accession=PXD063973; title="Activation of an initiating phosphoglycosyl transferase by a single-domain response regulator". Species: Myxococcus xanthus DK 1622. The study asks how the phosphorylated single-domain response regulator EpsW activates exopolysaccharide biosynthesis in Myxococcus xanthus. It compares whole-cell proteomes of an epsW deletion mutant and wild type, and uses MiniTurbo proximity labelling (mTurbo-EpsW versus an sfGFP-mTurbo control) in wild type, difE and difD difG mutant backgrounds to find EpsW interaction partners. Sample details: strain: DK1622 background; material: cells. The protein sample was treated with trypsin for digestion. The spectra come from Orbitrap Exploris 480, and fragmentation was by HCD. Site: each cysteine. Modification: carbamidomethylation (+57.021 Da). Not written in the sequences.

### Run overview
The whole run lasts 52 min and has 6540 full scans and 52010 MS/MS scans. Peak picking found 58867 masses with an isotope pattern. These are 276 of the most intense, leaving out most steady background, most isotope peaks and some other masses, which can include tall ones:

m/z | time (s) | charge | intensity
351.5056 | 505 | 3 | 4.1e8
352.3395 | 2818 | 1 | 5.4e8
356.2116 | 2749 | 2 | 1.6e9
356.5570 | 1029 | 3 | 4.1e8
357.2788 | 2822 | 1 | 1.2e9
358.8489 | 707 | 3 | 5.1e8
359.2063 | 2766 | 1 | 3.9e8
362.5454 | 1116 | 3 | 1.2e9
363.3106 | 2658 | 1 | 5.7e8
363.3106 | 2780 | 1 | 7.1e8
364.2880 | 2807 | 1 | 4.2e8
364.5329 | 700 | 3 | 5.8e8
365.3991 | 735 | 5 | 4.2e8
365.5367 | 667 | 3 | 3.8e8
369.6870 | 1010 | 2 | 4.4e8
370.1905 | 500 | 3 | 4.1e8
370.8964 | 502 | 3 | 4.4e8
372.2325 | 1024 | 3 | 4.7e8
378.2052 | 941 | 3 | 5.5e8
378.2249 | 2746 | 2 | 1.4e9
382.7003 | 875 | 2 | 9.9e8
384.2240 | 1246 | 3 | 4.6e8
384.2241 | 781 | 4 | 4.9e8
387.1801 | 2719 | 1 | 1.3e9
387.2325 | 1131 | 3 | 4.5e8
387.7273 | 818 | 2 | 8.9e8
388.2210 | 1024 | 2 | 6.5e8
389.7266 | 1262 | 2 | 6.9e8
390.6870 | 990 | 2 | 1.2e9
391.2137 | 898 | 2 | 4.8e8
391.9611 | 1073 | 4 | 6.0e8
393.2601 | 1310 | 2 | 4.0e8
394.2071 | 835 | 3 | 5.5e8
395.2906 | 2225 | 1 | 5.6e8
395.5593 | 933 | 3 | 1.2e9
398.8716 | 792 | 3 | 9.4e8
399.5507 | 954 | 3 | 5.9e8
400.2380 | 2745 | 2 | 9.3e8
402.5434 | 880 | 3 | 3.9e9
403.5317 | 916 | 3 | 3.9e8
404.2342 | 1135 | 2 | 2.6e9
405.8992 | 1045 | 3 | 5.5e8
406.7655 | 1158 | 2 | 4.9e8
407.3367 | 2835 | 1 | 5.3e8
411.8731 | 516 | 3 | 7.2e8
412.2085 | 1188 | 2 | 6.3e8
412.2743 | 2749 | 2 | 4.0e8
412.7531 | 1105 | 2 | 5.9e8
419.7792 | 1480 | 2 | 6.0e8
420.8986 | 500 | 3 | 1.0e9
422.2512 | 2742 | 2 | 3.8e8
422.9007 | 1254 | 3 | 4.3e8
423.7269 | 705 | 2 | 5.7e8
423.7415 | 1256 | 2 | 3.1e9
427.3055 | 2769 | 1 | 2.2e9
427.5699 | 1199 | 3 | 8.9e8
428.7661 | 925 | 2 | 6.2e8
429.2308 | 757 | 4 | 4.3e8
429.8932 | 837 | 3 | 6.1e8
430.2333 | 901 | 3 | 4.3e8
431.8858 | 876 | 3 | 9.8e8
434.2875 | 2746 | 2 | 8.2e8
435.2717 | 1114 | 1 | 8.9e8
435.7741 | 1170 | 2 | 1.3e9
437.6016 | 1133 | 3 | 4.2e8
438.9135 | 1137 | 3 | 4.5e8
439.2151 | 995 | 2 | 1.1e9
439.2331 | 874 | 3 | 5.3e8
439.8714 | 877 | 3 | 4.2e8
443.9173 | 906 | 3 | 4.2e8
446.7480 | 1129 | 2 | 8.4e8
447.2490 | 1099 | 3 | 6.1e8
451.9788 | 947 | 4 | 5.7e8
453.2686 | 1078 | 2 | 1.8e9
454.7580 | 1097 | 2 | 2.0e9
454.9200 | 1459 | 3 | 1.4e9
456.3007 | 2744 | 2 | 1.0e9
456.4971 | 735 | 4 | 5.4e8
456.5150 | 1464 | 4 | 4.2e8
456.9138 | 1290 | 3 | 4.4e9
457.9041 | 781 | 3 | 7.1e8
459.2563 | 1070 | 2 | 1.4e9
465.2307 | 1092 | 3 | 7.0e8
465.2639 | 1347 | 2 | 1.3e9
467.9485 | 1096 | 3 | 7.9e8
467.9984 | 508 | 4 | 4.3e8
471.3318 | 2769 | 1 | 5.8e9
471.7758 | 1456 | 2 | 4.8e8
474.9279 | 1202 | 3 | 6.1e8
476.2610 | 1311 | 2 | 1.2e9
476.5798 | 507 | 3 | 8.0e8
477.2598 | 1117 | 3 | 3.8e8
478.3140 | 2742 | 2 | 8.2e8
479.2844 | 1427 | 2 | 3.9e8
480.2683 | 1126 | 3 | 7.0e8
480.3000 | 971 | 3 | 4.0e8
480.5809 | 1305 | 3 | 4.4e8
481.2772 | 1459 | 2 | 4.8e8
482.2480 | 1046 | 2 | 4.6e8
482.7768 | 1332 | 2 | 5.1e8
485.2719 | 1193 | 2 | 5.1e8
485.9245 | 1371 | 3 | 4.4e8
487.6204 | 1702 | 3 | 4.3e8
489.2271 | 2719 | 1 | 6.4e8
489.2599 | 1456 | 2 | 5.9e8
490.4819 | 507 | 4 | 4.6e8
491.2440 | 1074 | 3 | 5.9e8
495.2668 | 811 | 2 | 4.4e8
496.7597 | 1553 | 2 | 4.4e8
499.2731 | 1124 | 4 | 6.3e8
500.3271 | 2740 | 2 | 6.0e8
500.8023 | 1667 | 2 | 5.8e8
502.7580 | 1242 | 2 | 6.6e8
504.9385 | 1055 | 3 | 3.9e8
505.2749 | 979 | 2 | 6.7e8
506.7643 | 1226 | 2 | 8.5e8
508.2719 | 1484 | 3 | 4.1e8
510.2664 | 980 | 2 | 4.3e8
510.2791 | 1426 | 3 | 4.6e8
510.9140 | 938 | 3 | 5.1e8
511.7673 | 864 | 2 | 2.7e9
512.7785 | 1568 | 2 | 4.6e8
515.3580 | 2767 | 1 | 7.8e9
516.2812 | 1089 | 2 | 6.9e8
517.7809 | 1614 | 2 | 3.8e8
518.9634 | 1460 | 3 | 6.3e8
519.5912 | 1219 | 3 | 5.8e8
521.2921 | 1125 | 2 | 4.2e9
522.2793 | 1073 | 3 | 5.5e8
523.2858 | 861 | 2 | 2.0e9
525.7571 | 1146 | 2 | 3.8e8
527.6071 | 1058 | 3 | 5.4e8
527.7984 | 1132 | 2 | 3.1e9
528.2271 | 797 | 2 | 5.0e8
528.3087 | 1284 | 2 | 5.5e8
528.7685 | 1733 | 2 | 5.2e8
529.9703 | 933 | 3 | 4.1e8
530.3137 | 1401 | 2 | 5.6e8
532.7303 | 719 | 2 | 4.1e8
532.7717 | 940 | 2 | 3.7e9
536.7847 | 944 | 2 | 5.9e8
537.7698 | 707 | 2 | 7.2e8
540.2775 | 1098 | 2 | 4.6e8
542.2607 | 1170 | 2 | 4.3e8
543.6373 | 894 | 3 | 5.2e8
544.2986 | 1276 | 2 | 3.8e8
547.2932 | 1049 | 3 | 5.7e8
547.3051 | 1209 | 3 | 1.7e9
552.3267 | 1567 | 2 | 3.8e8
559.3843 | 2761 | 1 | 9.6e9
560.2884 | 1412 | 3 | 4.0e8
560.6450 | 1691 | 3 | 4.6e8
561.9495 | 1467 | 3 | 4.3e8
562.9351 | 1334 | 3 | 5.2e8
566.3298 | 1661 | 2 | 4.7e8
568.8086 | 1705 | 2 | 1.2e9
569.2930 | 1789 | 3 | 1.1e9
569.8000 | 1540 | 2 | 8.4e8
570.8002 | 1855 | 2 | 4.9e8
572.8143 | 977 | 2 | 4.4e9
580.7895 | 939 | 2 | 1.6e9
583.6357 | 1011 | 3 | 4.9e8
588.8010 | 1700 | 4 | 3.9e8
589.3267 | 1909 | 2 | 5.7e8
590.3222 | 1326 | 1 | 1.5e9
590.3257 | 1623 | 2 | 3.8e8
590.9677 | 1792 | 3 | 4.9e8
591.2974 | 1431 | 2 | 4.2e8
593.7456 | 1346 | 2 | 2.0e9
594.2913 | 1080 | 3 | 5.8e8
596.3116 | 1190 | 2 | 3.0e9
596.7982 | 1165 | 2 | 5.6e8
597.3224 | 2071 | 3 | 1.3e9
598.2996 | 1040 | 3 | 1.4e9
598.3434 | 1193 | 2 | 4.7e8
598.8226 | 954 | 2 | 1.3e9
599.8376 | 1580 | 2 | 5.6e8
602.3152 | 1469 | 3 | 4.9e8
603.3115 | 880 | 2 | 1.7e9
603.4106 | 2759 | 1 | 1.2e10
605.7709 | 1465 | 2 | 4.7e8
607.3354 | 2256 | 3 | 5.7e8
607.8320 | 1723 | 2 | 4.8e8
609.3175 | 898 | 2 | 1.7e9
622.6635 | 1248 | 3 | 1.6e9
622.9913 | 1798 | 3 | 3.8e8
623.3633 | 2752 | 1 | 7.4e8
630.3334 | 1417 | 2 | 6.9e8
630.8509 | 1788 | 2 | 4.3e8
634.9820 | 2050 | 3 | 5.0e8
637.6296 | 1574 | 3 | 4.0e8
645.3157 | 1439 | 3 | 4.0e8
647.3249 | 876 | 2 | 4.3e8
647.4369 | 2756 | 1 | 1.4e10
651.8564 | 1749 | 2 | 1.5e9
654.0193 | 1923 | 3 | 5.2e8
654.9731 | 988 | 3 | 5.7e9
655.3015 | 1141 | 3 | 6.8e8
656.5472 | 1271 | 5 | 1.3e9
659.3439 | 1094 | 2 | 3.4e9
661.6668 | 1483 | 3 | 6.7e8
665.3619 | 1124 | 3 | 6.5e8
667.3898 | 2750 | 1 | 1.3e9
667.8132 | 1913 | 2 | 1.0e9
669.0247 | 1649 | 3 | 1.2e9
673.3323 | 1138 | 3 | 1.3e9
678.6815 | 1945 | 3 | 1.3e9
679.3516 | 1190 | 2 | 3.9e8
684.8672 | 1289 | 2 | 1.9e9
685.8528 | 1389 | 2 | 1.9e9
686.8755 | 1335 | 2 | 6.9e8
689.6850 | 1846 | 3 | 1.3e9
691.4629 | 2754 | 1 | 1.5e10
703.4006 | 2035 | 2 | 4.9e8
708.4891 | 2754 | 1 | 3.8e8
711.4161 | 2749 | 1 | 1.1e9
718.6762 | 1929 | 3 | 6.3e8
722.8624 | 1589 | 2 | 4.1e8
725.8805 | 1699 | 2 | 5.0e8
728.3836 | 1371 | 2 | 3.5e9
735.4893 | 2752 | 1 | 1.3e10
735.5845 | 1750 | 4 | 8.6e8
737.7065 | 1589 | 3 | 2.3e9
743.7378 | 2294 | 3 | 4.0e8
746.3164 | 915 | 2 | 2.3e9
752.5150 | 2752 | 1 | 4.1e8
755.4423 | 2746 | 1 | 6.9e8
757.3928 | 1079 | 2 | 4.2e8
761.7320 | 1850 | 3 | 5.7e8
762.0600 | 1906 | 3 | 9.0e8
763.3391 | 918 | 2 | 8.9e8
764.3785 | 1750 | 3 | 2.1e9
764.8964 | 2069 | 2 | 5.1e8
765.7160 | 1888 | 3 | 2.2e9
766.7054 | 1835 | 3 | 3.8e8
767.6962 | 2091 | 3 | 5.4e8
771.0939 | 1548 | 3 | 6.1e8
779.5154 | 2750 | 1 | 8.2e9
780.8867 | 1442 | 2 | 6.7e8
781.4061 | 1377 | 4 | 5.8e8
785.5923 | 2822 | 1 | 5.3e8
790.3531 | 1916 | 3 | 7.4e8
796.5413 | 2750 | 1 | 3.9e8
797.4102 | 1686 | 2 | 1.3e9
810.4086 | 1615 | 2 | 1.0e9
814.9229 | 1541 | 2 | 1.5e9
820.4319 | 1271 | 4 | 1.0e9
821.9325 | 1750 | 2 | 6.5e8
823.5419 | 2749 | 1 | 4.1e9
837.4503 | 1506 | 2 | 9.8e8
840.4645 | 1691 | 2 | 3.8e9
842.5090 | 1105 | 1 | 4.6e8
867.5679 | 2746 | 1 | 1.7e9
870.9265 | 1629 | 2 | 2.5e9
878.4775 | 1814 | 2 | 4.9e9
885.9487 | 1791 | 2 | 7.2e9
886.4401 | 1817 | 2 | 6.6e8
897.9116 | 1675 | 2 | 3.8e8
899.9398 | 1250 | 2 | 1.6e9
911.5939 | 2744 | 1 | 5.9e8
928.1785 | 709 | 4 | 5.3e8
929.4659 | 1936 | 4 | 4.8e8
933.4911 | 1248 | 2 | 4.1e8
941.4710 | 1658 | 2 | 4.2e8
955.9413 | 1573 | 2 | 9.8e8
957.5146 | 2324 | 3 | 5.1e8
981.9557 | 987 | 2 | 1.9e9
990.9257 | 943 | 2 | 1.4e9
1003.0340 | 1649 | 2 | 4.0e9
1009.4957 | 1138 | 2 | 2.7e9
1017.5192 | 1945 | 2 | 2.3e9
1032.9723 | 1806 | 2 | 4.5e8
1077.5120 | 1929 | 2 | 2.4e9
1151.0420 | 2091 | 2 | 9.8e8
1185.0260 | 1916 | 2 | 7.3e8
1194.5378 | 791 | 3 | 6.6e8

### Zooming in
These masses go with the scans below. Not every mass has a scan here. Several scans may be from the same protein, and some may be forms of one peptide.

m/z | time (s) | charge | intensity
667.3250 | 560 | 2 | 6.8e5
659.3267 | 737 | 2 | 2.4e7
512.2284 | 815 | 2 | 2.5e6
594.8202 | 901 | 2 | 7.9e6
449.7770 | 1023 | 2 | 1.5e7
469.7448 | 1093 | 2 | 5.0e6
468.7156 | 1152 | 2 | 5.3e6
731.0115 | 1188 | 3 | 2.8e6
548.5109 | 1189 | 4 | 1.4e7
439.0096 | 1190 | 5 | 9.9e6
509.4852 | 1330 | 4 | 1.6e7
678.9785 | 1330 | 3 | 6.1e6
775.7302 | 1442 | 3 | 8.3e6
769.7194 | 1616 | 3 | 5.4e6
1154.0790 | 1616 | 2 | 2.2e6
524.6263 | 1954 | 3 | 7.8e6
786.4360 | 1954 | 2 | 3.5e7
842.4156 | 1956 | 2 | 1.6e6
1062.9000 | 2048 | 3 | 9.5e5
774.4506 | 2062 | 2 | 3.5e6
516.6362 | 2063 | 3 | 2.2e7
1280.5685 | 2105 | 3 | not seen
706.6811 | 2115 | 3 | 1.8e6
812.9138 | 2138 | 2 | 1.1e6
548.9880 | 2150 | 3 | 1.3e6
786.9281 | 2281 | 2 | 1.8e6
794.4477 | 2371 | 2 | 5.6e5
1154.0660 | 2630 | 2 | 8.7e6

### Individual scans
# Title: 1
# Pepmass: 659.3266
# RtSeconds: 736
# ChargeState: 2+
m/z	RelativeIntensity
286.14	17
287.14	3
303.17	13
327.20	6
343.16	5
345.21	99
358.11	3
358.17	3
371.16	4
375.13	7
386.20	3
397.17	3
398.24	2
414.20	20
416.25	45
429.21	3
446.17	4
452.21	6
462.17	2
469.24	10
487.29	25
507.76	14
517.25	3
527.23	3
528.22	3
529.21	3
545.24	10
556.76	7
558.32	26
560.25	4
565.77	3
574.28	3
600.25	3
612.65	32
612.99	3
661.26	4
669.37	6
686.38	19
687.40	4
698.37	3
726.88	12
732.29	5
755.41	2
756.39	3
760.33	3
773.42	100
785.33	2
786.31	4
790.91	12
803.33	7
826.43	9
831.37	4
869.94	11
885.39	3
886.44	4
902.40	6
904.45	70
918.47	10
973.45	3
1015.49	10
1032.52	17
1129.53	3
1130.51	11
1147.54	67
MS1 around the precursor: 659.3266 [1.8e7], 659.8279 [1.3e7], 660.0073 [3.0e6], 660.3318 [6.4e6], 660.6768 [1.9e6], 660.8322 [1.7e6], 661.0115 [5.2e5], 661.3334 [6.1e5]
Rank 1: AVDQMSQAAAPTK, secure, 99%
Protein: DUF1521 domain-containing protein (MXAN_2458, Q1D9J5)
What each peak is:
- y8, 773.42
- y3, 345.21
- y9, 904.45
- y11, 1147.54
- y4, 416.25
- y6, 558.32
- y5, 487.29
- b4, 414.20
- y7, 686.38
- y10, 1032.52
- b3, 286.14
- y10-H2O^2, 507.76
- y11-NH3, 1130.51
- b5, 545.24
- y10-NH3, 1015.49
- internal-DQM, 375.13
- y3-H2O, 327.20
- b9, 902.40
- internal-VDQ, 343.16
- b8, 831.37
- y9-H2O, 886.44
- b10, 973.45
- y8-NH3, 756.39
- y11^2, 574.28
- b7, 760.33
- b5-H2O, 527.23
- a4, 386.20
- internal-SQAA, 358.17
- b4-NH3, 397.17
- y11-H2O, 1129.53
- y8-H2O, 755.41
- y4-H2O, 398.24
- internal-DQMS, 462.17

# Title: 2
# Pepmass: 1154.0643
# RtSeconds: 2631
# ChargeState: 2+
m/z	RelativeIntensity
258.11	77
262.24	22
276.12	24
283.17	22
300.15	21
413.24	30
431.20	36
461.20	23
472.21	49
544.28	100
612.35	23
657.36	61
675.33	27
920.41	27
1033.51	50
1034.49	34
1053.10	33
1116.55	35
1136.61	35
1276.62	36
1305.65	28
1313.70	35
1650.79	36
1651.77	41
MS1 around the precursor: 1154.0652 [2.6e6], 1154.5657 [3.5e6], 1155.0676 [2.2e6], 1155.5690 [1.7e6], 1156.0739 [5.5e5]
Rank 1: MLADLIPTFDTINMIGGEVEQ, uncertain, 60%; alternatively something unlisted, uncertain, 40%
Protein: NADH-quinone oxidoreductase subunit D (nuoD, Q1D8S7), if the peptide is right
What each peak is:
- b5, 544.28
- y2-H2O, 258.11
- b6, 657.36
- b4, 431.20
- y15, 1650.79
- b12-H2O, 1313.70
- internal-LADL, 413.24
- internal-PTFDTI, 675.33
- y2, 276.12
- internal-PTFD, 461.20

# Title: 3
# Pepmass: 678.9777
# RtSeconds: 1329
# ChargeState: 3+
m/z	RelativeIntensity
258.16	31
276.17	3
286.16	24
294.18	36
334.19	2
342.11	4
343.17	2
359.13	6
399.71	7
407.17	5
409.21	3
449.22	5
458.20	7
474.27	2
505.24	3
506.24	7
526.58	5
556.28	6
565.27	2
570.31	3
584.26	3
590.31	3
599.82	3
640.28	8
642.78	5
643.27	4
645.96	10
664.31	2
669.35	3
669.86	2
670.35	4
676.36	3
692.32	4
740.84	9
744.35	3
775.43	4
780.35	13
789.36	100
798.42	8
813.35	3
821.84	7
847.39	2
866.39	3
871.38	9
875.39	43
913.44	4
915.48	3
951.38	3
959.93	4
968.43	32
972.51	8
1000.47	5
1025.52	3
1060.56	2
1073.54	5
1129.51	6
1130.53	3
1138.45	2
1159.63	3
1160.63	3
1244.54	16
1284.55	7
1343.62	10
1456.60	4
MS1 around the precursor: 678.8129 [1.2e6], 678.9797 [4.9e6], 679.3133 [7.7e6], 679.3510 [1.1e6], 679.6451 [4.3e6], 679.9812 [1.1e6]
Rank 1: VWGDPHVDESDGGKFDFK, secure, 99%
Protein: DUF1521 domain-containing protein (MXAN_2458, Q1D9J5)
What each peak is:
- y14^2, 789.36
- y16^2, 875.39
- y2, 294.18
- y17^2, 968.43
- a2, 258.16
- b2, 286.16
- y11, 1244.54
- y14-H2O^2, 780.35
- y12, 1343.62
- y17^3, 645.96
- y13^2, 740.84
- b16^2, 871.38
- y7, 798.42
- b4, 458.20
- y7^2, 399.71
- y10, 1129.51
- internal-WGD, 359.13
- y4, 556.28
- y9, 1000.47
- internal-DPHV, 449.22
- internal-GDPH, 407.17
- y8, 913.44
- b6, 692.32
- y16-H2O^2, 866.39
- y2-H2O, 276.17
- y3, 409.21
- internal-PHV, 334.19
- y10^2, 565.27
- b3, 343.17

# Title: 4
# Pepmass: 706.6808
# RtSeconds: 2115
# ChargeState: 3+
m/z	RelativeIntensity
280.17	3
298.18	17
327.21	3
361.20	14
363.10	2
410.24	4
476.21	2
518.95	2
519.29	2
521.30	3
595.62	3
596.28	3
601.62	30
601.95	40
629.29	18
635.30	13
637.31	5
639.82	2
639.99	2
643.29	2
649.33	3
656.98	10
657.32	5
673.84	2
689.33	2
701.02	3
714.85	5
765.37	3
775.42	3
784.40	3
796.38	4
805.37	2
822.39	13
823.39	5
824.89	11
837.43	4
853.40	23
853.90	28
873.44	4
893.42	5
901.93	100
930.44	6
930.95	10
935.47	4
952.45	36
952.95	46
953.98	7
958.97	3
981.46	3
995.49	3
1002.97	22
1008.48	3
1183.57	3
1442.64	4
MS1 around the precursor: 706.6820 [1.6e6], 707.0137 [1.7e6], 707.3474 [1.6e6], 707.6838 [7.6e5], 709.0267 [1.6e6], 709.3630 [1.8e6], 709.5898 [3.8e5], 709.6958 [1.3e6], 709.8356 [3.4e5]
Rank 1: ITTPGGYTIEQLGQFEWR with a sodium ion in place of a proton (+21.982 Da) (unlocalised), probable, 90%
Protein: DUF1521 domain-containing protein (MXAN_2458, Q1D9J5)
What each peak is:
- y15^2, 901.93
- y16^2 iso1, 952.95
- y15^3 iso1, 601.95
- y16^2, 952.45
- y15^3, 601.62
- y14^2 iso1, 853.90
- y14^2, 853.40
- y17^2, 1002.97
- b3-H2O, 298.18
- y2, 361.20
- y6, 822.39
- y16^3, 635.30
- y13^2, 824.89
- y11^2, 714.85
- y4, 637.31
- y15-NH3^2, 893.42
- y7, 935.47
- y12^2, 796.38
- b11, 1183.57
- y5, 765.37
- y6-NH3, 805.37

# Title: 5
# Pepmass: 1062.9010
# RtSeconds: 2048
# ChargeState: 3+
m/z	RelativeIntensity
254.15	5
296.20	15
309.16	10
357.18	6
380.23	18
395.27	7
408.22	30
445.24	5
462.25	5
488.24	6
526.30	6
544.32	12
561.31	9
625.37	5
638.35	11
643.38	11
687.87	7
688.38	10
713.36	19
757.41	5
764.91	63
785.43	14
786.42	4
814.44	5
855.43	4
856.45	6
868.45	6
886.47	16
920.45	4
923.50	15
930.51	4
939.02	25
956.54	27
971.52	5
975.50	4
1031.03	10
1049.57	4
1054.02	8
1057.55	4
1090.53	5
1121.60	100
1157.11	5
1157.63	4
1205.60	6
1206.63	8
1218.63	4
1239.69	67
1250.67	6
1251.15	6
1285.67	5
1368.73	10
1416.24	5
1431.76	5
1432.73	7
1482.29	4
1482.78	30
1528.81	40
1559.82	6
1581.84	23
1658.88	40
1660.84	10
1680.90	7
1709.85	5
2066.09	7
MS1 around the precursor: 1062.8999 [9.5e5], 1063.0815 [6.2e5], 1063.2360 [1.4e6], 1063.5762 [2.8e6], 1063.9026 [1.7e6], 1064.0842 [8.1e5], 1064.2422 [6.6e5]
Rank 1: LLEGGFASVTDKPLMVPGPGVPTPIPQPSER, secure, 99%
Protein: PatA-like N-terminal domain-containing protein (MXAN_5196, Q1D1X4)
What each peak is:
- y10, 1121.60
- y15^2, 764.91
- y15, 1528.81
- b16, 1658.88
- internal-PGPGV, 408.22
- y6, 713.36
- y8, 923.50
- internal-PGPG, 309.16
- b7, 688.38
- y10^2, 561.31
- y13^2, 687.87
- b21, 2066.09
- y6^2, 357.18
- y4, 488.24
- b9-H2O, 856.45
- b15, 1559.82
- y22^2, 1157.11
- y28^2, 1416.24
- y14, 1431.76
- y25^2, 1285.67
- b11, 1090.53
- y8^2, 462.25
- internal-VPG, 254.15
- y16^2, 814.44
- b12, 1218.63

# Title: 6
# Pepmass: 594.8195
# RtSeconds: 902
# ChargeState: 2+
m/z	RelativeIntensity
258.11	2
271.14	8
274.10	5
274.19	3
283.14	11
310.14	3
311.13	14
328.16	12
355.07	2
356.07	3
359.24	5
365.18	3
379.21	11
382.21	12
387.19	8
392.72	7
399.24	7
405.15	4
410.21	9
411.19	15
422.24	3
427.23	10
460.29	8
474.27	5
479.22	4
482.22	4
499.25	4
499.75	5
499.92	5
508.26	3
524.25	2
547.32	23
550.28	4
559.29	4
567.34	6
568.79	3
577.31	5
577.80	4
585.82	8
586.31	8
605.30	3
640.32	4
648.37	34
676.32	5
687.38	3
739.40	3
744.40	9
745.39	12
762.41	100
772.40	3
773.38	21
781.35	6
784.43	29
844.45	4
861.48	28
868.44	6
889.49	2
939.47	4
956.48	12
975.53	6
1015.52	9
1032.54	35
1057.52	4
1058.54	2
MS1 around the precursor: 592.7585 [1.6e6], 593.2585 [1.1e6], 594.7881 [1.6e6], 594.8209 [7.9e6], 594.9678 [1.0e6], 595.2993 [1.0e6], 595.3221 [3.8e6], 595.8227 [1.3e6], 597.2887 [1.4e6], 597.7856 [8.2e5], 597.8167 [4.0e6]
Rank 1: GVGNVNTSTIAR, secure, 99%
Protein: DUF1521 domain-containing protein (MXAN_2458, Q1D9J5)
What each peak is:
- y7, 762.41
- y10, 1032.54
- y6, 648.37
- y8, 861.48
- y5, 547.32
- b4-NH3, 311.13
- y7-NH3, 745.39
- b4, 328.16
- b5, 427.23
- y7-H2O, 744.40
- b5-NH3, 410.21
- y10-NH3, 1015.52
- y4, 460.29
- internal-VGN, 271.14
- prec-H2O^2, 585.82
- prec-NH3^2, 586.31
- a5, 399.24
- y9, 975.53
- y3, 359.24
- y8-NH3, 844.45
- y8-H2O^2, 422.24
- y10-NH3^2, 508.26
- b6-NH3, 524.25

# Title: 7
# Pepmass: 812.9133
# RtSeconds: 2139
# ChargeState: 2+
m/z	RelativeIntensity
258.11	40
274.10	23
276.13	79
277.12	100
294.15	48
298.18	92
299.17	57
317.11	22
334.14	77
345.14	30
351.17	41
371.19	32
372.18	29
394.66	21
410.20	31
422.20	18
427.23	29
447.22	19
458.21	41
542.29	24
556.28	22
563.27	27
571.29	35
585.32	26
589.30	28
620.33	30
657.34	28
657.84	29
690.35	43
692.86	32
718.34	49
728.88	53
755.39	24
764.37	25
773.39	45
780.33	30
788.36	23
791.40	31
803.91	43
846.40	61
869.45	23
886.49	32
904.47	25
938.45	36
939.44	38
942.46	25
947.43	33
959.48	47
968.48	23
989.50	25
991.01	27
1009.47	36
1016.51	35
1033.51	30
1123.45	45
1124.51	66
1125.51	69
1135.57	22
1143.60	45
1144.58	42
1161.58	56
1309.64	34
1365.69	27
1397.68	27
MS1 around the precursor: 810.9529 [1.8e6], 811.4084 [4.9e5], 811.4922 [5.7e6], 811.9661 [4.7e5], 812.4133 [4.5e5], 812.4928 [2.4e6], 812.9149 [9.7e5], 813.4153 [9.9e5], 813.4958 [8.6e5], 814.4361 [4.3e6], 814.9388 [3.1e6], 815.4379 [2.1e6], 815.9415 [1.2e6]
Rank 1: ITTPGGYTIEQLGQF, secure, 99%
Protein: DUF1521 domain-containing protein (MXAN_2458, Q1D9J5)
What each peak is:
- y2-NH3, 277.12
- b3-H2O, 298.18
- y2-H2O, 276.13
- y3-NH3, 334.14
- internal-QLG, 299.17
- b11, 1161.58
- y2, 294.15
- b8-H2O, 773.39
- b7, 690.35
- prec-H2O^2, 803.91
- y3, 351.17
- y12, 1309.64
- internal-IEQ, 371.19
- b8, 791.40
- b10, 1033.51
- internal-QLGQ, 427.23
- internal-PGGYTI, 589.30
- b9, 904.47
- y4-NH3, 447.22

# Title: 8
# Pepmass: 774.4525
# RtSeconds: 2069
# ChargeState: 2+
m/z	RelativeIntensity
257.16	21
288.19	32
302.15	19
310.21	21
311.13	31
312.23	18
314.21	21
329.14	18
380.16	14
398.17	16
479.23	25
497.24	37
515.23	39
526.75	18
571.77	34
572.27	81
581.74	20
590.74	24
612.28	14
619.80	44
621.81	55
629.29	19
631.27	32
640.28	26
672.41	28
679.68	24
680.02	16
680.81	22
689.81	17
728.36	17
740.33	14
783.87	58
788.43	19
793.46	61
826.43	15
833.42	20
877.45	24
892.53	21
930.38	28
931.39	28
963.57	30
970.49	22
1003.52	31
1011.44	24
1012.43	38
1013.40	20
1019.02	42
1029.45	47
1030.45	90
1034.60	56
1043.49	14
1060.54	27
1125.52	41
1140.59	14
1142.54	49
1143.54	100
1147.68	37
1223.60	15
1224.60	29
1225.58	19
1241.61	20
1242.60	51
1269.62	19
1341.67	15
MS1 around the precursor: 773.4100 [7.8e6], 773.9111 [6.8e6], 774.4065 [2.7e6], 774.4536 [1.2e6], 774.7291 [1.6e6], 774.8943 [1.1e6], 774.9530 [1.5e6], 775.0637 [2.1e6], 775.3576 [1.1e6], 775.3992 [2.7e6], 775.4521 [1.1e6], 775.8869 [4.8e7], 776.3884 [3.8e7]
Rank 1: GFPVLAAVPHIIEGK, probable, 85%; alternatively something unlisted, outside chance, 15%
Protein: NADH-quinone oxidoreductase subunit D (nuoD, Q1D8S7)
What each peak is:
- y7, 793.46
- y10, 1034.60
- y11, 1147.68
- y9, 963.57
- y13^2, 672.41
- y8, 892.53
- b3, 302.15

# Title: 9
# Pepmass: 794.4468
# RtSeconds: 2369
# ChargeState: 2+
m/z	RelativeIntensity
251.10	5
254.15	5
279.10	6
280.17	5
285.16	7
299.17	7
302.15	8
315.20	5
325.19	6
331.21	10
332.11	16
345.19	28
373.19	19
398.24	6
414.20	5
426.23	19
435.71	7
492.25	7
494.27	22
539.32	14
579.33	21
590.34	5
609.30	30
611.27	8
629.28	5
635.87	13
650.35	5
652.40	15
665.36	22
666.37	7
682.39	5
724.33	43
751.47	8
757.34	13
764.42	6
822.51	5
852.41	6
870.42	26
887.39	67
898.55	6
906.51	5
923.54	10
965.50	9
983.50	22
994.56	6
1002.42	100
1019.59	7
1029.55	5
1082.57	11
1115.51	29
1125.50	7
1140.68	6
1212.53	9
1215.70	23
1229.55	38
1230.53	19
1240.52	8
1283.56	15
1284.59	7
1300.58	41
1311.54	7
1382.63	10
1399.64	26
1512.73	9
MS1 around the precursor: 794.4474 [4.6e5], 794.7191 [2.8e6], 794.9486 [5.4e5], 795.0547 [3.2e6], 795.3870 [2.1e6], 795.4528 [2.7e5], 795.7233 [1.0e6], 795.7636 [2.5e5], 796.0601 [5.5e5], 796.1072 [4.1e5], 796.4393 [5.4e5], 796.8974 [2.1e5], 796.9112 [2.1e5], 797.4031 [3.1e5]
Rank 1: APGFPVLAAVPHIIEG, favoured, 80%; alternatively something unlisted, outside chance, 20%
Protein: NADH-quinone oxidoreductase subunit D (nuoD, Q1D8S7), if the peptide is right
What each peak is:
- a4, 345.19
- y12, 1215.70
- y6, 665.36
- b12^2, 579.33
- b4, 373.19
- b13^2, 635.87
- b10, 923.54
- y10, 1019.59
- y7, 764.42
- y9, 906.51
- b7, 682.39

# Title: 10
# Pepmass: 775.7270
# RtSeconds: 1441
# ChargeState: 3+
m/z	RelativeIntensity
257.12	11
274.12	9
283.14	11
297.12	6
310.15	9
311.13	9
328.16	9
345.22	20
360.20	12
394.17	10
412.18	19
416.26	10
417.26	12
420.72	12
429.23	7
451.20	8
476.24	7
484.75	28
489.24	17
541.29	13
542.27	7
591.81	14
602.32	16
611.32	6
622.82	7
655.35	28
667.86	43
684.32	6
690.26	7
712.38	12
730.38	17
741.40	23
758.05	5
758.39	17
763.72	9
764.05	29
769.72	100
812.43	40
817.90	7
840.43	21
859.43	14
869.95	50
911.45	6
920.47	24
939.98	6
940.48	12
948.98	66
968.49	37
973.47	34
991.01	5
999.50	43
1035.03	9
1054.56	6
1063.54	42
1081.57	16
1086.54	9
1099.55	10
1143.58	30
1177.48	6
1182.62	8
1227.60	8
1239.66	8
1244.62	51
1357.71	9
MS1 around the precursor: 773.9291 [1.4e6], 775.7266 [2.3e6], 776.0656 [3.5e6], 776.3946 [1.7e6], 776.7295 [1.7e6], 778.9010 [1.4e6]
Rank 1: QAGATGTN[+0.9840]AAFPAERPNPLDAVR, probable, 90%
Protein: DUF1521 domain-containing protein (MXAN_2458, Q1D9J5)
What each peak is:
- prec-H2O^3, 769.72
- y18^2, 948.98
- y16^2, 869.95
- y19^2, 999.50
- y12^2, 667.86
- y21^2, 1063.54
- y15^2, 812.43
- y17^2, 920.47
- y13^2, 741.40
- y3, 345.22
- b5-NH3, 412.18
- y18-NH3^2, 940.48
- b3, 257.12
- y20^2, 1035.03
- b4, 328.16
- b4-NH3, 311.13
- b4-H2O, 310.15
- y18-H2O^2, 939.98

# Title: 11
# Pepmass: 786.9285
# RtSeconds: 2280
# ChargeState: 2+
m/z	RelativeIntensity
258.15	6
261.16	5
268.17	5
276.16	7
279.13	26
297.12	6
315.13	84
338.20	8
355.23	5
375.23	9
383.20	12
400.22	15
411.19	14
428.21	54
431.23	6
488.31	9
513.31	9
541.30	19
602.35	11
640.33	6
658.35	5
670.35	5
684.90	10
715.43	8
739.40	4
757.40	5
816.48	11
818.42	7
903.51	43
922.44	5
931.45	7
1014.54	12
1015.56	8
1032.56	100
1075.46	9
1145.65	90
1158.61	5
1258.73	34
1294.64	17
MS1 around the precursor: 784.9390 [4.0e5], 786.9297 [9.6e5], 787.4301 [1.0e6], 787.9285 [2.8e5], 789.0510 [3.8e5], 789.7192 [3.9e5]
Rank 1: N[+0.9840]AQLIESTLNLVEK, probable, 90%
Protein: DUF1521 domain-containing protein (MXAN_2458, Q1D9J5)
What each peak is:
- y9, 1032.56
- y10, 1145.65
- b3, 315.13
- b4, 428.21
- y8, 903.51
- y11, 1258.73
- b5, 541.30
- a4, 400.22
- b4-NH3, 411.19
- y9-H2O, 1014.54
- y7, 816.48
- y5, 602.35
- y12-H2O^2, 684.90
- a5, 513.31
- y4, 488.31
- y3, 375.23
- y6, 715.43
- y2, 276.16
- y2-H2O, 258.15
- b3-H2O, 297.12
- b6, 670.35
- internal-QLI, 355.23

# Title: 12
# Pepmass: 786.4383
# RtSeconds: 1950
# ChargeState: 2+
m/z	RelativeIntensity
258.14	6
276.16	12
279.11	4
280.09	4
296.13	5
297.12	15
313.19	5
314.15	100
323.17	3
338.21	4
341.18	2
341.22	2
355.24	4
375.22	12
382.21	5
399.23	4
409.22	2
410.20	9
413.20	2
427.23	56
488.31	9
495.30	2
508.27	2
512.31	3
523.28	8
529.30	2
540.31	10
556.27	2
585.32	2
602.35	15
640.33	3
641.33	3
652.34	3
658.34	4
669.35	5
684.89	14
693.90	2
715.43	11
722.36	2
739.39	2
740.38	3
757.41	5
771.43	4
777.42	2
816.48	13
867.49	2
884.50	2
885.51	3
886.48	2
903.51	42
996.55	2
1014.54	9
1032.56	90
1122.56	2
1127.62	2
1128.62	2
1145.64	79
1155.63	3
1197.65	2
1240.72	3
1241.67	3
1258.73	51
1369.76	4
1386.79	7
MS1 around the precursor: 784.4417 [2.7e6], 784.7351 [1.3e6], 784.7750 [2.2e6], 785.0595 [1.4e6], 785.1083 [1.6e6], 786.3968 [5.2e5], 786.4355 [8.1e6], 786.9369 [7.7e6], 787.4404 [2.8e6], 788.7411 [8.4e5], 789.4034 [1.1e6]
Against scan 11, this peptide measures about 0.98 Da lighter. Recurring here: scan 11's y4, y5, y6, y7, y8, y9, y10 and y11. Shifted by that mass: scan 11's b3 to 314.15, b4 to 427.23, b5 to 540.31, b6 to 669.35.
Rank 1: NAQLIESTLNLVEK, secure, 99%
Protein: DUF1521 domain-containing protein (MXAN_2458, Q1D9J5)
What each peak is:
- b3, 314.15
- y9, 1032.56
- y10, 1145.64
- b4, 427.23
- y11, 1258.73
- y8, 903.51
- y5, 602.35
- b3-NH3, 297.12
- y12-H2O^2, 684.89
- y7, 816.48
- y3, 375.22
- y2, 276.16
- y6, 715.43
- b5, 540.31
- b4-NH3, 410.20
- y9-H2O, 1014.54
- y4, 488.31
- b5-NH3, 523.28
- y12, 1386.79
- y2-H2O, 258.14
- b3-H2O, 296.13
- internal-AQL, 313.19
- b6, 669.35
- y12-NH3, 1369.76
- a4, 399.23
- internal-QLI, 355.24
- b6-NH3, 652.34
- y11-H2O, 1240.72
- y8-H2O, 885.51
- b11, 1197.65
- y12^2, 693.90
- y10-NH3, 1128.62
- y10-H2O, 1127.62
- y5-NH3, 585.32
- b4-H2O, 409.22
- y9-NH3^2, 508.27

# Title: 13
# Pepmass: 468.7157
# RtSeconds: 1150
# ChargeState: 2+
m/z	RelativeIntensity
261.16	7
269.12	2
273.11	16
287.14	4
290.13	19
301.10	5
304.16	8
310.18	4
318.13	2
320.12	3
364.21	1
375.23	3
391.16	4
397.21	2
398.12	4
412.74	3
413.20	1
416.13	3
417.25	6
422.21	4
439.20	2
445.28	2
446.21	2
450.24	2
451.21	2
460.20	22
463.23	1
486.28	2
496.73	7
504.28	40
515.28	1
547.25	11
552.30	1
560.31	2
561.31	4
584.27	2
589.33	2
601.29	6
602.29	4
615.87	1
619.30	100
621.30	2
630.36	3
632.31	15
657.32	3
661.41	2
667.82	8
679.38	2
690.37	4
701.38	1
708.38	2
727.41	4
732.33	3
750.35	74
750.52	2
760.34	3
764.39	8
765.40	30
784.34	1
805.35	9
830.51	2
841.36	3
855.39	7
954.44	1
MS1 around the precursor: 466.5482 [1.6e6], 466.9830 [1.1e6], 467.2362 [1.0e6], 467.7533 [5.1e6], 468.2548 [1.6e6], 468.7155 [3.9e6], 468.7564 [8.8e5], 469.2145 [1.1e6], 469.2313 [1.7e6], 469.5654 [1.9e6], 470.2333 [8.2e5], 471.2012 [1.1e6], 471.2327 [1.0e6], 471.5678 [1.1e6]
Rank 1: WMDSIER, secure, 99%
Protein: Uncharacterized protein (MXAN_6649, Q1CXV7)
What each peak is:
- y5, 619.30
- y6, 750.35
- y4, 504.28
- prec-NH3^2, 460.20
- a2, 290.13
- y2, 304.16
- y5-H2O, 601.29
- y3, 417.25
- y2-NH3, 287.14
- y5-NH3, 602.29
- y6-H2O, 732.33
- b2, 318.13

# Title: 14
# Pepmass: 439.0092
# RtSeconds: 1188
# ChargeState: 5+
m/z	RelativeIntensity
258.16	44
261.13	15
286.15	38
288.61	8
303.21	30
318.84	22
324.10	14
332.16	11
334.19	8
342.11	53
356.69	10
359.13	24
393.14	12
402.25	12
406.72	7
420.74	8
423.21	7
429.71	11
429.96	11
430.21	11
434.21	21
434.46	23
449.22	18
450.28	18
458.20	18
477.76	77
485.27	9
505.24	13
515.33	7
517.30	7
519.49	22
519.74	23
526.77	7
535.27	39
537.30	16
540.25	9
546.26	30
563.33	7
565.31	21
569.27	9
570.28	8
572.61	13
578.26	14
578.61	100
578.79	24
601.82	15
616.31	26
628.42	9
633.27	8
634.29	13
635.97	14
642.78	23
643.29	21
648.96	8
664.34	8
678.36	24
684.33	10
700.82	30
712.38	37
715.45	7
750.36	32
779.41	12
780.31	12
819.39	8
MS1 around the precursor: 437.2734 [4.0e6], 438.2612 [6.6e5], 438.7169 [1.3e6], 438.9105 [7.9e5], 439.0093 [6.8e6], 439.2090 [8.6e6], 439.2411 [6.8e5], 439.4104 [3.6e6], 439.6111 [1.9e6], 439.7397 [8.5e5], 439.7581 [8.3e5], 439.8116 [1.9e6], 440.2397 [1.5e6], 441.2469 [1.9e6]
Compared with scan 3, the neutral mass is about 156.10 Da heavier. The peaks in common include that scan's b2 and b4. Shifted by that mass, divided by the ion's charge: scan 3's y2 to 450.28 (y3 here), y3 to 565.31 (y4 here), y4 to 712.38 (y5 here), y7^2 to 477.76 (y8^2 here).
Rank 1: VWGDPHVDESDGGKFDFKR, secure, 99%
Protein: DUF1521 domain-containing protein (MXAN_2458, Q1D9J5)
What each peak is:
- y15^3, 578.61
- y8^2, 477.76
- a2, 258.16
- y9^2, 535.27
- b2, 286.15
- y5, 712.38
- y13^2, 750.36
- y12^2, 700.82
- y14^3, 546.26
- y2, 303.21
- y10^2, 578.79
- internal-WGD, 359.13
- y8^3, 318.84
- y4, 565.31
- b4, 458.20
- y3, 450.28
- internal-DPHV, 449.22
- internal-PHVDE, 578.26
- y17^3, 635.97
- a4, 430.21
- y5^2, 356.69
- y10-NH3^2, 570.28
- y6^2, 420.74
- internal-PHV, 334.19
- y9-NH3^2, 526.77

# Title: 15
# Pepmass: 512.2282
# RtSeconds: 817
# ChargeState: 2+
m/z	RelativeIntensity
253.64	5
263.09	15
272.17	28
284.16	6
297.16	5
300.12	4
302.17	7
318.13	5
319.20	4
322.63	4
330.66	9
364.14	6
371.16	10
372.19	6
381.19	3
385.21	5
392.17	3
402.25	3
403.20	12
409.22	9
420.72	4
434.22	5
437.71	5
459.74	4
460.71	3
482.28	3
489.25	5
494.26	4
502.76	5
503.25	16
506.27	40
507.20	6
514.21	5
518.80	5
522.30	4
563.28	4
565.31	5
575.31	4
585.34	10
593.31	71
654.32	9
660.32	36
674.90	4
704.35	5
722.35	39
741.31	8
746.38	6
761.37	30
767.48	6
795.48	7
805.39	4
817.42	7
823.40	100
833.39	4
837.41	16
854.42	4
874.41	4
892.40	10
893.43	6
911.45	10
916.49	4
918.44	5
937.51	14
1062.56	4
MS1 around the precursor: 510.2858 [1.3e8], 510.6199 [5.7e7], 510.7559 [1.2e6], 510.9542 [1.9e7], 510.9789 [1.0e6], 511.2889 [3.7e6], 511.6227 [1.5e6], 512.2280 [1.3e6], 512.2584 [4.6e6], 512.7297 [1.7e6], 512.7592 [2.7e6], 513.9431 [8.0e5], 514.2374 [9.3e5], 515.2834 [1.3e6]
Rank 1: MMTPEDATK, secure, 99%
Protein: Uncharacterized protein (MXAN_6649, Q1CXV7)
What each peak is:
- y6, 660.32
- y7, 761.37
- b2, 263.09
- y8, 892.40
- y6^2, 330.66
- y3-NH3, 302.17
- b3, 364.14
- y7-H2O^2, 372.19
- y8-H2O^2, 437.71
- y4, 434.22
- internal-PEDAT, 514.21
- y3, 319.20
- y5, 563.28
- y8-H2O, 874.41
- y7^2, 381.19

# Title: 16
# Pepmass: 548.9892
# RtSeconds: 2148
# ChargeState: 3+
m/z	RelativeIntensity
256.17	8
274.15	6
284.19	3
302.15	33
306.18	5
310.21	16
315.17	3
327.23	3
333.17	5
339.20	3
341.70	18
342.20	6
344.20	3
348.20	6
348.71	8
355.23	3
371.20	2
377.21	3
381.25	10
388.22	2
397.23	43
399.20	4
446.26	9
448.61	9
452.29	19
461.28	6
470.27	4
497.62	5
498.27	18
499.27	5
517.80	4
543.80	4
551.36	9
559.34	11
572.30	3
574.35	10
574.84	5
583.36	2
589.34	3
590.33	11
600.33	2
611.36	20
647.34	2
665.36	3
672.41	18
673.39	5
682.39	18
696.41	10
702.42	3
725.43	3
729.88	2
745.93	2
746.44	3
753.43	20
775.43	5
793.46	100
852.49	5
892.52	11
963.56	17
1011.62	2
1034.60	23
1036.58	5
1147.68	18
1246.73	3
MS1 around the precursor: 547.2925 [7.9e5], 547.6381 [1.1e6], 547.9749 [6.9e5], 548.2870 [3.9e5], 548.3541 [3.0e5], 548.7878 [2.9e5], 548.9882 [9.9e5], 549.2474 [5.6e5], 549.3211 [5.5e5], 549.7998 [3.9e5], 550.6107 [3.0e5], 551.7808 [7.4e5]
Relative to scan 8, the neutral mass is about 97.06 Da heavier. Recurring here: scan 8's y7, y8, y9, y10, y11 and y13^2. Shifted by that mass: that scan's b3 to 399.20 (b4 here).
Rank 1: PGFPVLAAVPHIIEGK, secure, 99%
Protein: NADH-quinone oxidoreductase subunit D (nuoD, Q1D8S7)
What each peak is:
- y7, 793.46
- y7^2, 397.23
- b3, 302.15
- y10, 1034.60
- b8, 753.43
- b6, 611.36
- internal-PVLAA, 452.29
- b7, 682.39
- b5, 498.27
- y13^2, 672.41
- y11, 1147.68
- y9, 963.56
- internal-PVL, 310.21
- y5, 559.34
- internal-PHIIE, 590.33
- y8, 892.52
- y11^2, 574.35
- y6, 696.41
- internal-PVLA, 381.25
- y4, 446.26
- y13^3, 448.61
- internal-PVLAAV, 551.36
- y6^2, 348.71
- internal-LAA, 256.17
- internal-PHI, 348.20
- a3, 274.15
- y3, 333.17
- b9, 852.49
- b11^2, 543.80
- b4, 399.20
- y10^2, 517.80
- internal-VLAA, 355.23
- y3-H2O, 315.17
- internal-VLA, 284.19
- internal-FPV, 344.20
- a6, 583.36
- y14^2, 745.93

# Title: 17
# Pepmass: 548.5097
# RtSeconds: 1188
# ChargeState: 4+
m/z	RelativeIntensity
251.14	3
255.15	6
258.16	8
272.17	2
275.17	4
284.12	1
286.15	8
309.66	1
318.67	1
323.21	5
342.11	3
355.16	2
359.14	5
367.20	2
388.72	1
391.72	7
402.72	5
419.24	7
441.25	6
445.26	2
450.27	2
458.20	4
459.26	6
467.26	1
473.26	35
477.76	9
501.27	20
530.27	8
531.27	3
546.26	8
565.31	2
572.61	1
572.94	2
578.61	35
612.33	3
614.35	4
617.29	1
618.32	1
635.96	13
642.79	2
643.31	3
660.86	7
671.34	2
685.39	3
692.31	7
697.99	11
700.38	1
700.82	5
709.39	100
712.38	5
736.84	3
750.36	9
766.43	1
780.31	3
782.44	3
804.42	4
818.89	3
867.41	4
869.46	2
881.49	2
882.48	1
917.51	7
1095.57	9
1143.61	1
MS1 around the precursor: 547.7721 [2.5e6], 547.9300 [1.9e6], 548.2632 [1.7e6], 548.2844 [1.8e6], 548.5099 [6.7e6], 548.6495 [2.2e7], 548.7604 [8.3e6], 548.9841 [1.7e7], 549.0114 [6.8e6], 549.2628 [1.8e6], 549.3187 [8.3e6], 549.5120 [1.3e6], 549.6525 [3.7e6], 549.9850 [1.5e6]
Same neutral mass as scan 14, in a different charge state and at about the same time. Recurring here: scan 14's y4, y5, y8^2, y12^2, y13^2, y14^3, y15^3 and y17^3.
Rank 1: VWGDPHVDESDGGKFDFKR, secure, 99%
Protein: DUF1521 domain-containing protein (MXAN_2458, Q1D9J5)
What each peak is:
- y15^3, 578.61
- y17^3, 635.96
- y18^3, 697.99
- y8^2, 477.76
- y13^2, 750.36
- y14^3, 546.26
- b2, 286.15
- a2, 258.16
- b6, 692.31
- y12^2, 700.82
- y5, 712.38
- internal-WGD, 359.14
- y15^2, 867.41
- b4, 458.20
- y14^2, 818.89
- y11^2, 643.31
- y4, 565.31
Another precursor seems to contribute: ILPPKPESPALPEGAK (3+), giving y3 275.17, y5 501.27, y6 614.35, y7 685.39, y8 782.44, y11 1095.57

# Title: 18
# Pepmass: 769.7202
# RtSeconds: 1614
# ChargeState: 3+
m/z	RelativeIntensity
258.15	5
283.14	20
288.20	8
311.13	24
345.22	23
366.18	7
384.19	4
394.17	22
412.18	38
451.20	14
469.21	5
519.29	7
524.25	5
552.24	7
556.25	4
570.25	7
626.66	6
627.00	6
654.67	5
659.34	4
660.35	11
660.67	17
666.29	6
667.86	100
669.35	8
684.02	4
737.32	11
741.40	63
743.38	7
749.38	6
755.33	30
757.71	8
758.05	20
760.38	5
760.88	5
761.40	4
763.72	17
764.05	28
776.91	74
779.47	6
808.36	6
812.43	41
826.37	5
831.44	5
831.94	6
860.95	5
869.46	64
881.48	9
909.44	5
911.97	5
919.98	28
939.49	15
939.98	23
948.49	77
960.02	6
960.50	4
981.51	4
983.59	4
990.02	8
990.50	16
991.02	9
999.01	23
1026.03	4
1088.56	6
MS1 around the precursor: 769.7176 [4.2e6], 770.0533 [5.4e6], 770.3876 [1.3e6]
Against scan 10, the neutral mass is about 18.02 Da lighter. Recurring here: that scan's y3, y12^2, y13^2 and y15^2.
Rank 1: [-17.0265]-QAGATGTNAAFPAERPNPLDAVR, secure, 99%
Protein: DUF1521 domain-containing protein (MXAN_2458, Q1D9J5)
What each peak is:
- y12^2, 667.86
- y18^2, 948.49
- y14^2, 776.91
- y16^2, 869.46
- y13^2, 741.40
- y15^2, 812.43
- b5, 412.18
- b9, 755.33
- prec-NH3^3, 764.05
- y17^2, 919.98
- b4, 311.13
- y19^2, 999.01
- y18-NH3^2, 939.98
- y3, 345.22
- b5-H2O, 394.17
- a4, 283.14
- prec-H2O^3, 763.72
- y19-NH3^2, 990.50
- y18-H2O^2, 939.49
- b6-H2O, 451.20
- b9-H2O, 737.32
- y8, 881.48
- y19-H2O^2, 990.02
- b7, 570.25
- b7-H2O, 552.24
- y9^2, 519.29
- b10-H2O, 808.36
- b10, 826.37
- b6, 469.21
- y16-NH3^2, 860.95
- y12-NH3^2, 659.34
- a5, 384.19

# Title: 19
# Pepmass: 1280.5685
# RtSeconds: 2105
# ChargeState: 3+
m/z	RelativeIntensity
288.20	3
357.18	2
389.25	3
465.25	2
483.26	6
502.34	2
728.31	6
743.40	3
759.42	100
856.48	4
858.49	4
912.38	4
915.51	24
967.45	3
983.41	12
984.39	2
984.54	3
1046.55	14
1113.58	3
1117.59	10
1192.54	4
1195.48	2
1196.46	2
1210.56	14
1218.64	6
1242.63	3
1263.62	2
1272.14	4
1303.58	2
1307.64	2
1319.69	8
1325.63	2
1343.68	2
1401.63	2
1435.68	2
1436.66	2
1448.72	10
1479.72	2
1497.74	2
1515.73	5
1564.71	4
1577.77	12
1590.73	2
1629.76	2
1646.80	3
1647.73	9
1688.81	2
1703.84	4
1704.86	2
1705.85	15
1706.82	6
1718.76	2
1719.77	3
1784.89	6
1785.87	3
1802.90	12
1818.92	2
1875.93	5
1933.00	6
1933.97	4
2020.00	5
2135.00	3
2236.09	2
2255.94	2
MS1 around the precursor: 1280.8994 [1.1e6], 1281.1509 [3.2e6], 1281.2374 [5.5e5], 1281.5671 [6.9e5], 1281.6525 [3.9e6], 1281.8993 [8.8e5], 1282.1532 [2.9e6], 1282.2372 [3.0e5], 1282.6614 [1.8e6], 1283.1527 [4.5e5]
Rank 1: TAAPAAPLSEDGEPPCPACGTAAPLLEGACSDCGLQLD, uncertain, 60%; alternatively something unlisted, uncertain, 40%
Protein: Uncharacterized protein (MXAN_6649, Q1CXV7), if the peptide is right
What each peak is:
- b13, 1210.56
- y15, 1647.73
- b6, 483.26
- b13-H2O, 1192.54
- b16, 1564.71
- y16 iso1, 1719.77
- y11, 1195.48
- y16, 1718.76
- y3-H2O, 357.18
- b6-H2O, 465.25
Another precursor seems to contribute: LVLTDSGGLQEETTAMGVPCLTLR (2+), giving y2 288.20, y3 389.25, y4 502.34, b8 743.40, y6 759.42, b9 856.48, y7 858.49, y8 915.51, b10 984.54, y9 1046.55, b11 1113.58, y10 1117.59, b12 1242.63, y12 1319.69, y13 1448.72, y14 1577.77, b16 1646.80, y16 1818.92, y17 1875.93, y20 2135.00

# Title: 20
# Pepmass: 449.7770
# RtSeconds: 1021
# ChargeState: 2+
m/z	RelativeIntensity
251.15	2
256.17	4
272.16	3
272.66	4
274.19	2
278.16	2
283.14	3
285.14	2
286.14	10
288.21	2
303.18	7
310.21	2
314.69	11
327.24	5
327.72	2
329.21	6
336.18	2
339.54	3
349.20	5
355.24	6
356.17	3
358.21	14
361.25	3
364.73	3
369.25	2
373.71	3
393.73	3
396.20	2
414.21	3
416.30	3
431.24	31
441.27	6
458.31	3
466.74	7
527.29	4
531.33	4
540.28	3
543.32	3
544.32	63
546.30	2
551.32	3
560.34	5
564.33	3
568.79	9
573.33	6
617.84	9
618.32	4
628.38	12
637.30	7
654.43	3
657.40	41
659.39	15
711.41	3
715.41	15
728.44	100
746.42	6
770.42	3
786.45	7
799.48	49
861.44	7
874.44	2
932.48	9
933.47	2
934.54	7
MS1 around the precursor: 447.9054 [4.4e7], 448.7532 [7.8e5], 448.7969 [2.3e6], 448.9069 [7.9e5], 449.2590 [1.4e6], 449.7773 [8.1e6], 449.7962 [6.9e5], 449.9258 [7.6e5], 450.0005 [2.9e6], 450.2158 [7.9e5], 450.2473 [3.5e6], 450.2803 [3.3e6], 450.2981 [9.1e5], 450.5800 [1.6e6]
Rank 1: VAALLQQR, secure, 99%
Protein: Uncharacterized protein (MXAN_6649, Q1CXV7)
What each peak is:
- y6, 728.44
- y4, 544.32
- y7, 799.48
- y5, 657.40
- y3, 431.24
- y2, 303.18
- b4, 355.24
- y5^2, 329.21
- prec-NH3^2, 441.27
- a4, 327.24
- y4-NH3, 527.29
- y4^2, 272.66
- internal-AAL, 256.17
- y3-NH3, 414.21
- y6-NH3, 711.41
- y6^2, 364.73
- internal-AALL, 369.25

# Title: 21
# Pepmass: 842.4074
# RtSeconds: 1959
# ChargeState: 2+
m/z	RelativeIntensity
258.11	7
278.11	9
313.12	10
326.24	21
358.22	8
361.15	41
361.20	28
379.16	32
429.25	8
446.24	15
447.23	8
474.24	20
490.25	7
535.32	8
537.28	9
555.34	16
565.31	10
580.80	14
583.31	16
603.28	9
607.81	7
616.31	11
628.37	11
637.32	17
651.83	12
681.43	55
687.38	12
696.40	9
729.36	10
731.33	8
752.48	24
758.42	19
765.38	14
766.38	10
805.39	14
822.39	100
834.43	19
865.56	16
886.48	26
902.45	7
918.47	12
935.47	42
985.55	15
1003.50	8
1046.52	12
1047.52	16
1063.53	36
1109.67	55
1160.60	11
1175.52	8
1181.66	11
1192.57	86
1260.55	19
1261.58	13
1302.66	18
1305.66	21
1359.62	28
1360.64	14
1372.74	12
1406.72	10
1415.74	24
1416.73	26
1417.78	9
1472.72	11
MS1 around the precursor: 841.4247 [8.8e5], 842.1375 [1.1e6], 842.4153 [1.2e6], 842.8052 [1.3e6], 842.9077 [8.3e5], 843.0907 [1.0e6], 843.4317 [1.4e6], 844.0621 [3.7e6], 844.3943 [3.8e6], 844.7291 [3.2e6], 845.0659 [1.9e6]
Relative to scan 4, this peptide measures about 434.22 Da lighter. Shared peaks include that scan's y2, y4, y5, y6 and y7.
Rank 1: GGYTIEQLGQFEWR, secure, 99%
Protein: DUF1521 domain-containing protein (MXAN_2458, Q1D9J5)
What each peak is:
- y6, 822.39
- y9, 1192.57
- y7, 935.47
- b4-H2O, 361.15
- y8, 1063.53
- b4, 379.16
- y2, 361.20
- y10, 1305.66
- b5-H2O, 474.24
- y4, 637.32
- b10, 1047.52
- internal-LGQF, 446.24
- y13-NH3^2, 805.39
- y5, 765.38
- y8-NH3, 1046.52
- y11, 1406.72
- b6-H2O, 603.28
- b3, 278.11
- b7-H2O, 731.33
- internal-EQ, 258.11
- y3, 490.25

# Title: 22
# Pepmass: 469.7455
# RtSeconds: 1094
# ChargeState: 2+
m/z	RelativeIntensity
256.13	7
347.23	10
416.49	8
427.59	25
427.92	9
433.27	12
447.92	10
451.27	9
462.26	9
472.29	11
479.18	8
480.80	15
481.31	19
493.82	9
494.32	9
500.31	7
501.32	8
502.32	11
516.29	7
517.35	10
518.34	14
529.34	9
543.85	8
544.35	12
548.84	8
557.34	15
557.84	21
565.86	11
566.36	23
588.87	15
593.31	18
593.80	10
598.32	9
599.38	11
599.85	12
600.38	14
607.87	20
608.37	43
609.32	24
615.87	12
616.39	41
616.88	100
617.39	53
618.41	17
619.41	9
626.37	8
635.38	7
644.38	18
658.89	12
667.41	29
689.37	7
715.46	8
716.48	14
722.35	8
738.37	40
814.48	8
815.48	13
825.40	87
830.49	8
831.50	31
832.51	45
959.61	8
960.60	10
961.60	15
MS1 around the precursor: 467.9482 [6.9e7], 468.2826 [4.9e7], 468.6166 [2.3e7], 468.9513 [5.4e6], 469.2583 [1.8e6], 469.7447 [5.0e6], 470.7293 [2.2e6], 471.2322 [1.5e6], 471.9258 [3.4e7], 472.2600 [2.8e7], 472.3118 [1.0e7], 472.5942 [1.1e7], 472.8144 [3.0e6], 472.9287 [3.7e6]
Rank 1: LSEFDVTK, secure, 99%
Protein: PatA-like N-terminal domain-containing protein (MXAN_5196, Q1D1X4)
What each peak is:
- y7, 825.40
- y6, 738.37
- y5, 609.32
- y3, 347.23
- y4, 462.26

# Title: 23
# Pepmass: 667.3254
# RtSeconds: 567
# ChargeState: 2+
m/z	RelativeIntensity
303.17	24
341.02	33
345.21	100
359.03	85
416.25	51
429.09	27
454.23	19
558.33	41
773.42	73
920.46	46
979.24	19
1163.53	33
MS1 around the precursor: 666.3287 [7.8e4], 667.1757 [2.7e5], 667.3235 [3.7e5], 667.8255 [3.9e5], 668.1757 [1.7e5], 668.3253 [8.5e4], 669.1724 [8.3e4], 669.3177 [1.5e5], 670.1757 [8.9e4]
Relative to scan 1, the neutral mass is about 16.00 Da heavier. The peaks in common include scan 1's y3, y4, y6 and y8. Moved by the same mass: that scan's y9 to 920.46, y11 to 1163.53.
Rank 1: AVDQM[+15.9949]SQAAAPTK, secure, 99%
Protein: DUF1521 domain-containing protein (MXAN_2458, Q1D9J5)
What each peak is:
- y3, 345.21
- y8, 773.42
- y4, 416.25
- y9, 920.46
- y6, 558.33
- y11, 1163.53

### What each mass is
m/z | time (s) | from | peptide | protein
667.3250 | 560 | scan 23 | AVDQM[+15.9949]SQAAAPTK | DUF1521 domain-containing protein (Q1D9J5)
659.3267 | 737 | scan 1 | AVDQMSQAAAPTK | DUF1521 domain-containing protein (Q1D9J5)
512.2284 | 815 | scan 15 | MMTPEDATK | Uncharacterized protein (Q1CXV7)
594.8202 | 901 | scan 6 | GVGNVNTSTIAR | DUF1521 domain-containing protein (Q1D9J5)
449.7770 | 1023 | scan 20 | VAALLQQR | Uncharacterized protein (Q1CXV7)
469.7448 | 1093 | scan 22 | LSEFDVTK | PatA-like N-terminal domain-containing protein (Q1D1X4)
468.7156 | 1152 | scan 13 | WMDSIER | Uncharacterized protein (Q1CXV7)
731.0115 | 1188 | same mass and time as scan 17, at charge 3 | VWGDPHVDESDGGKFDFKR | DUF1521 domain-containing protein (Q1D9J5)
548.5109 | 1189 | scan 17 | VWGDPHVDESDGGKFDFKR | DUF1521 domain-containing protein (Q1D9J5)
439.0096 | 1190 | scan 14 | VWGDPHVDESDGGKFDFKR | DUF1521 domain-containing protein (Q1D9J5)
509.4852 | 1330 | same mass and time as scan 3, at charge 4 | VWGDPHVDESDGGKFDFK | DUF1521 domain-containing protein (Q1D9J5)
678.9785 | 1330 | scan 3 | VWGDPHVDESDGGKFDFK | DUF1521 domain-containing protein (Q1D9J5)
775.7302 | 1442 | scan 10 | QAGATGTN[+0.9840]AAFPAERPNPLDAVR | DUF1521 domain-containing protein (Q1D9J5)
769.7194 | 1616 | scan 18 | [-17.0265]-QAGATGTNAAFPAERPNPLDAVR | DUF1521 domain-containing protein (Q1D9J5)
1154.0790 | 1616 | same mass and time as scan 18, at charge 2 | [-17.0265]-QAGATGTNAAFPAERPNPLDAVR | DUF1521 domain-containing protein (Q1D9J5)
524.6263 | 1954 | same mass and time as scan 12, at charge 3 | NAQLIESTLNLVEK | DUF1521 domain-containing protein (Q1D9J5)
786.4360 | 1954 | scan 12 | NAQLIESTLNLVEK | DUF1521 domain-containing protein (Q1D9J5)
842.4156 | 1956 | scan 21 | GGYTIEQLGQFEWR | DUF1521 domain-containing protein (Q1D9J5)
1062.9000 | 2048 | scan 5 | LLEGGFASVTDKPLMVPGPGVPTPIPQPSER | PatA-like N-terminal domain-containing protein (Q1D1X4)
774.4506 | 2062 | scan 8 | GFPVLAAVPHIIEGK | nuoD
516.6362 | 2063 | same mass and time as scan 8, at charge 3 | GFPVLAAVPHIIEGK | nuoD
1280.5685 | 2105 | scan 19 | TAAPAAPLSEDGEPPCPACGTAAPLLEGACSDCGLQLD (uncertain) | Uncharacterized protein (Q1CXV7), if the peptide is right
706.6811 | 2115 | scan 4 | ITTPGGYTIEQLGQFEWR plus a sodium ion in place of a proton (+21.982 Da), site not determined | DUF1521 domain-containing protein (Q1D9J5)
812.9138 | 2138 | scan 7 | ITTPGGYTIEQLGQF | DUF1521 domain-containing protein (Q1D9J5)
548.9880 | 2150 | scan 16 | PGFPVLAAVPHIIEGK | nuoD
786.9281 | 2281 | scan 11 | N[+0.9840]AQLIESTLNLVEK | DUF1521 domain-containing protein (Q1D9J5)
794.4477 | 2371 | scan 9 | APGFPVLAAVPHIIEG (uncertain) | nuoD, if the peptide is right
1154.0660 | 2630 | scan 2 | MLADLIPTFDTINMIGGEVEQ (uncertain) | nuoD, if the peptide is right

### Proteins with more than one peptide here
- Scans 1, 3, 4, 6, 7, 10, 11, 12, 14, 17, 18, 21 and 23: 9 peptides of DUF1521 domain-containing protein (MXAN_2458, Q1D9J5). These scans cover residues 19-44, 59-94, 108-125 and 136-154 of its 388 residues.
- Scans 5 and 22: 2 peptides of PatA-like N-terminal domain-containing protein (MXAN_5196, Q1D1X4). These scans cover residues 299-306 and 311-341 of its 481 residues.
- Scans 8 and 16: 2 peptides of NADH-quinone oxidoreductase subunit D (nuoD, Q1D8S7). These scans cover residues 379-394 of its 415 residues. Scans 2 and 9 may belong here too.
- Scans 13, 15 and 20: 3 peptides of Uncharacterized protein (MXAN_6649, Q1CXV7). These scans cover residues 1-9 and 69-83 of its 129 residues. Scan 19 may belong here too.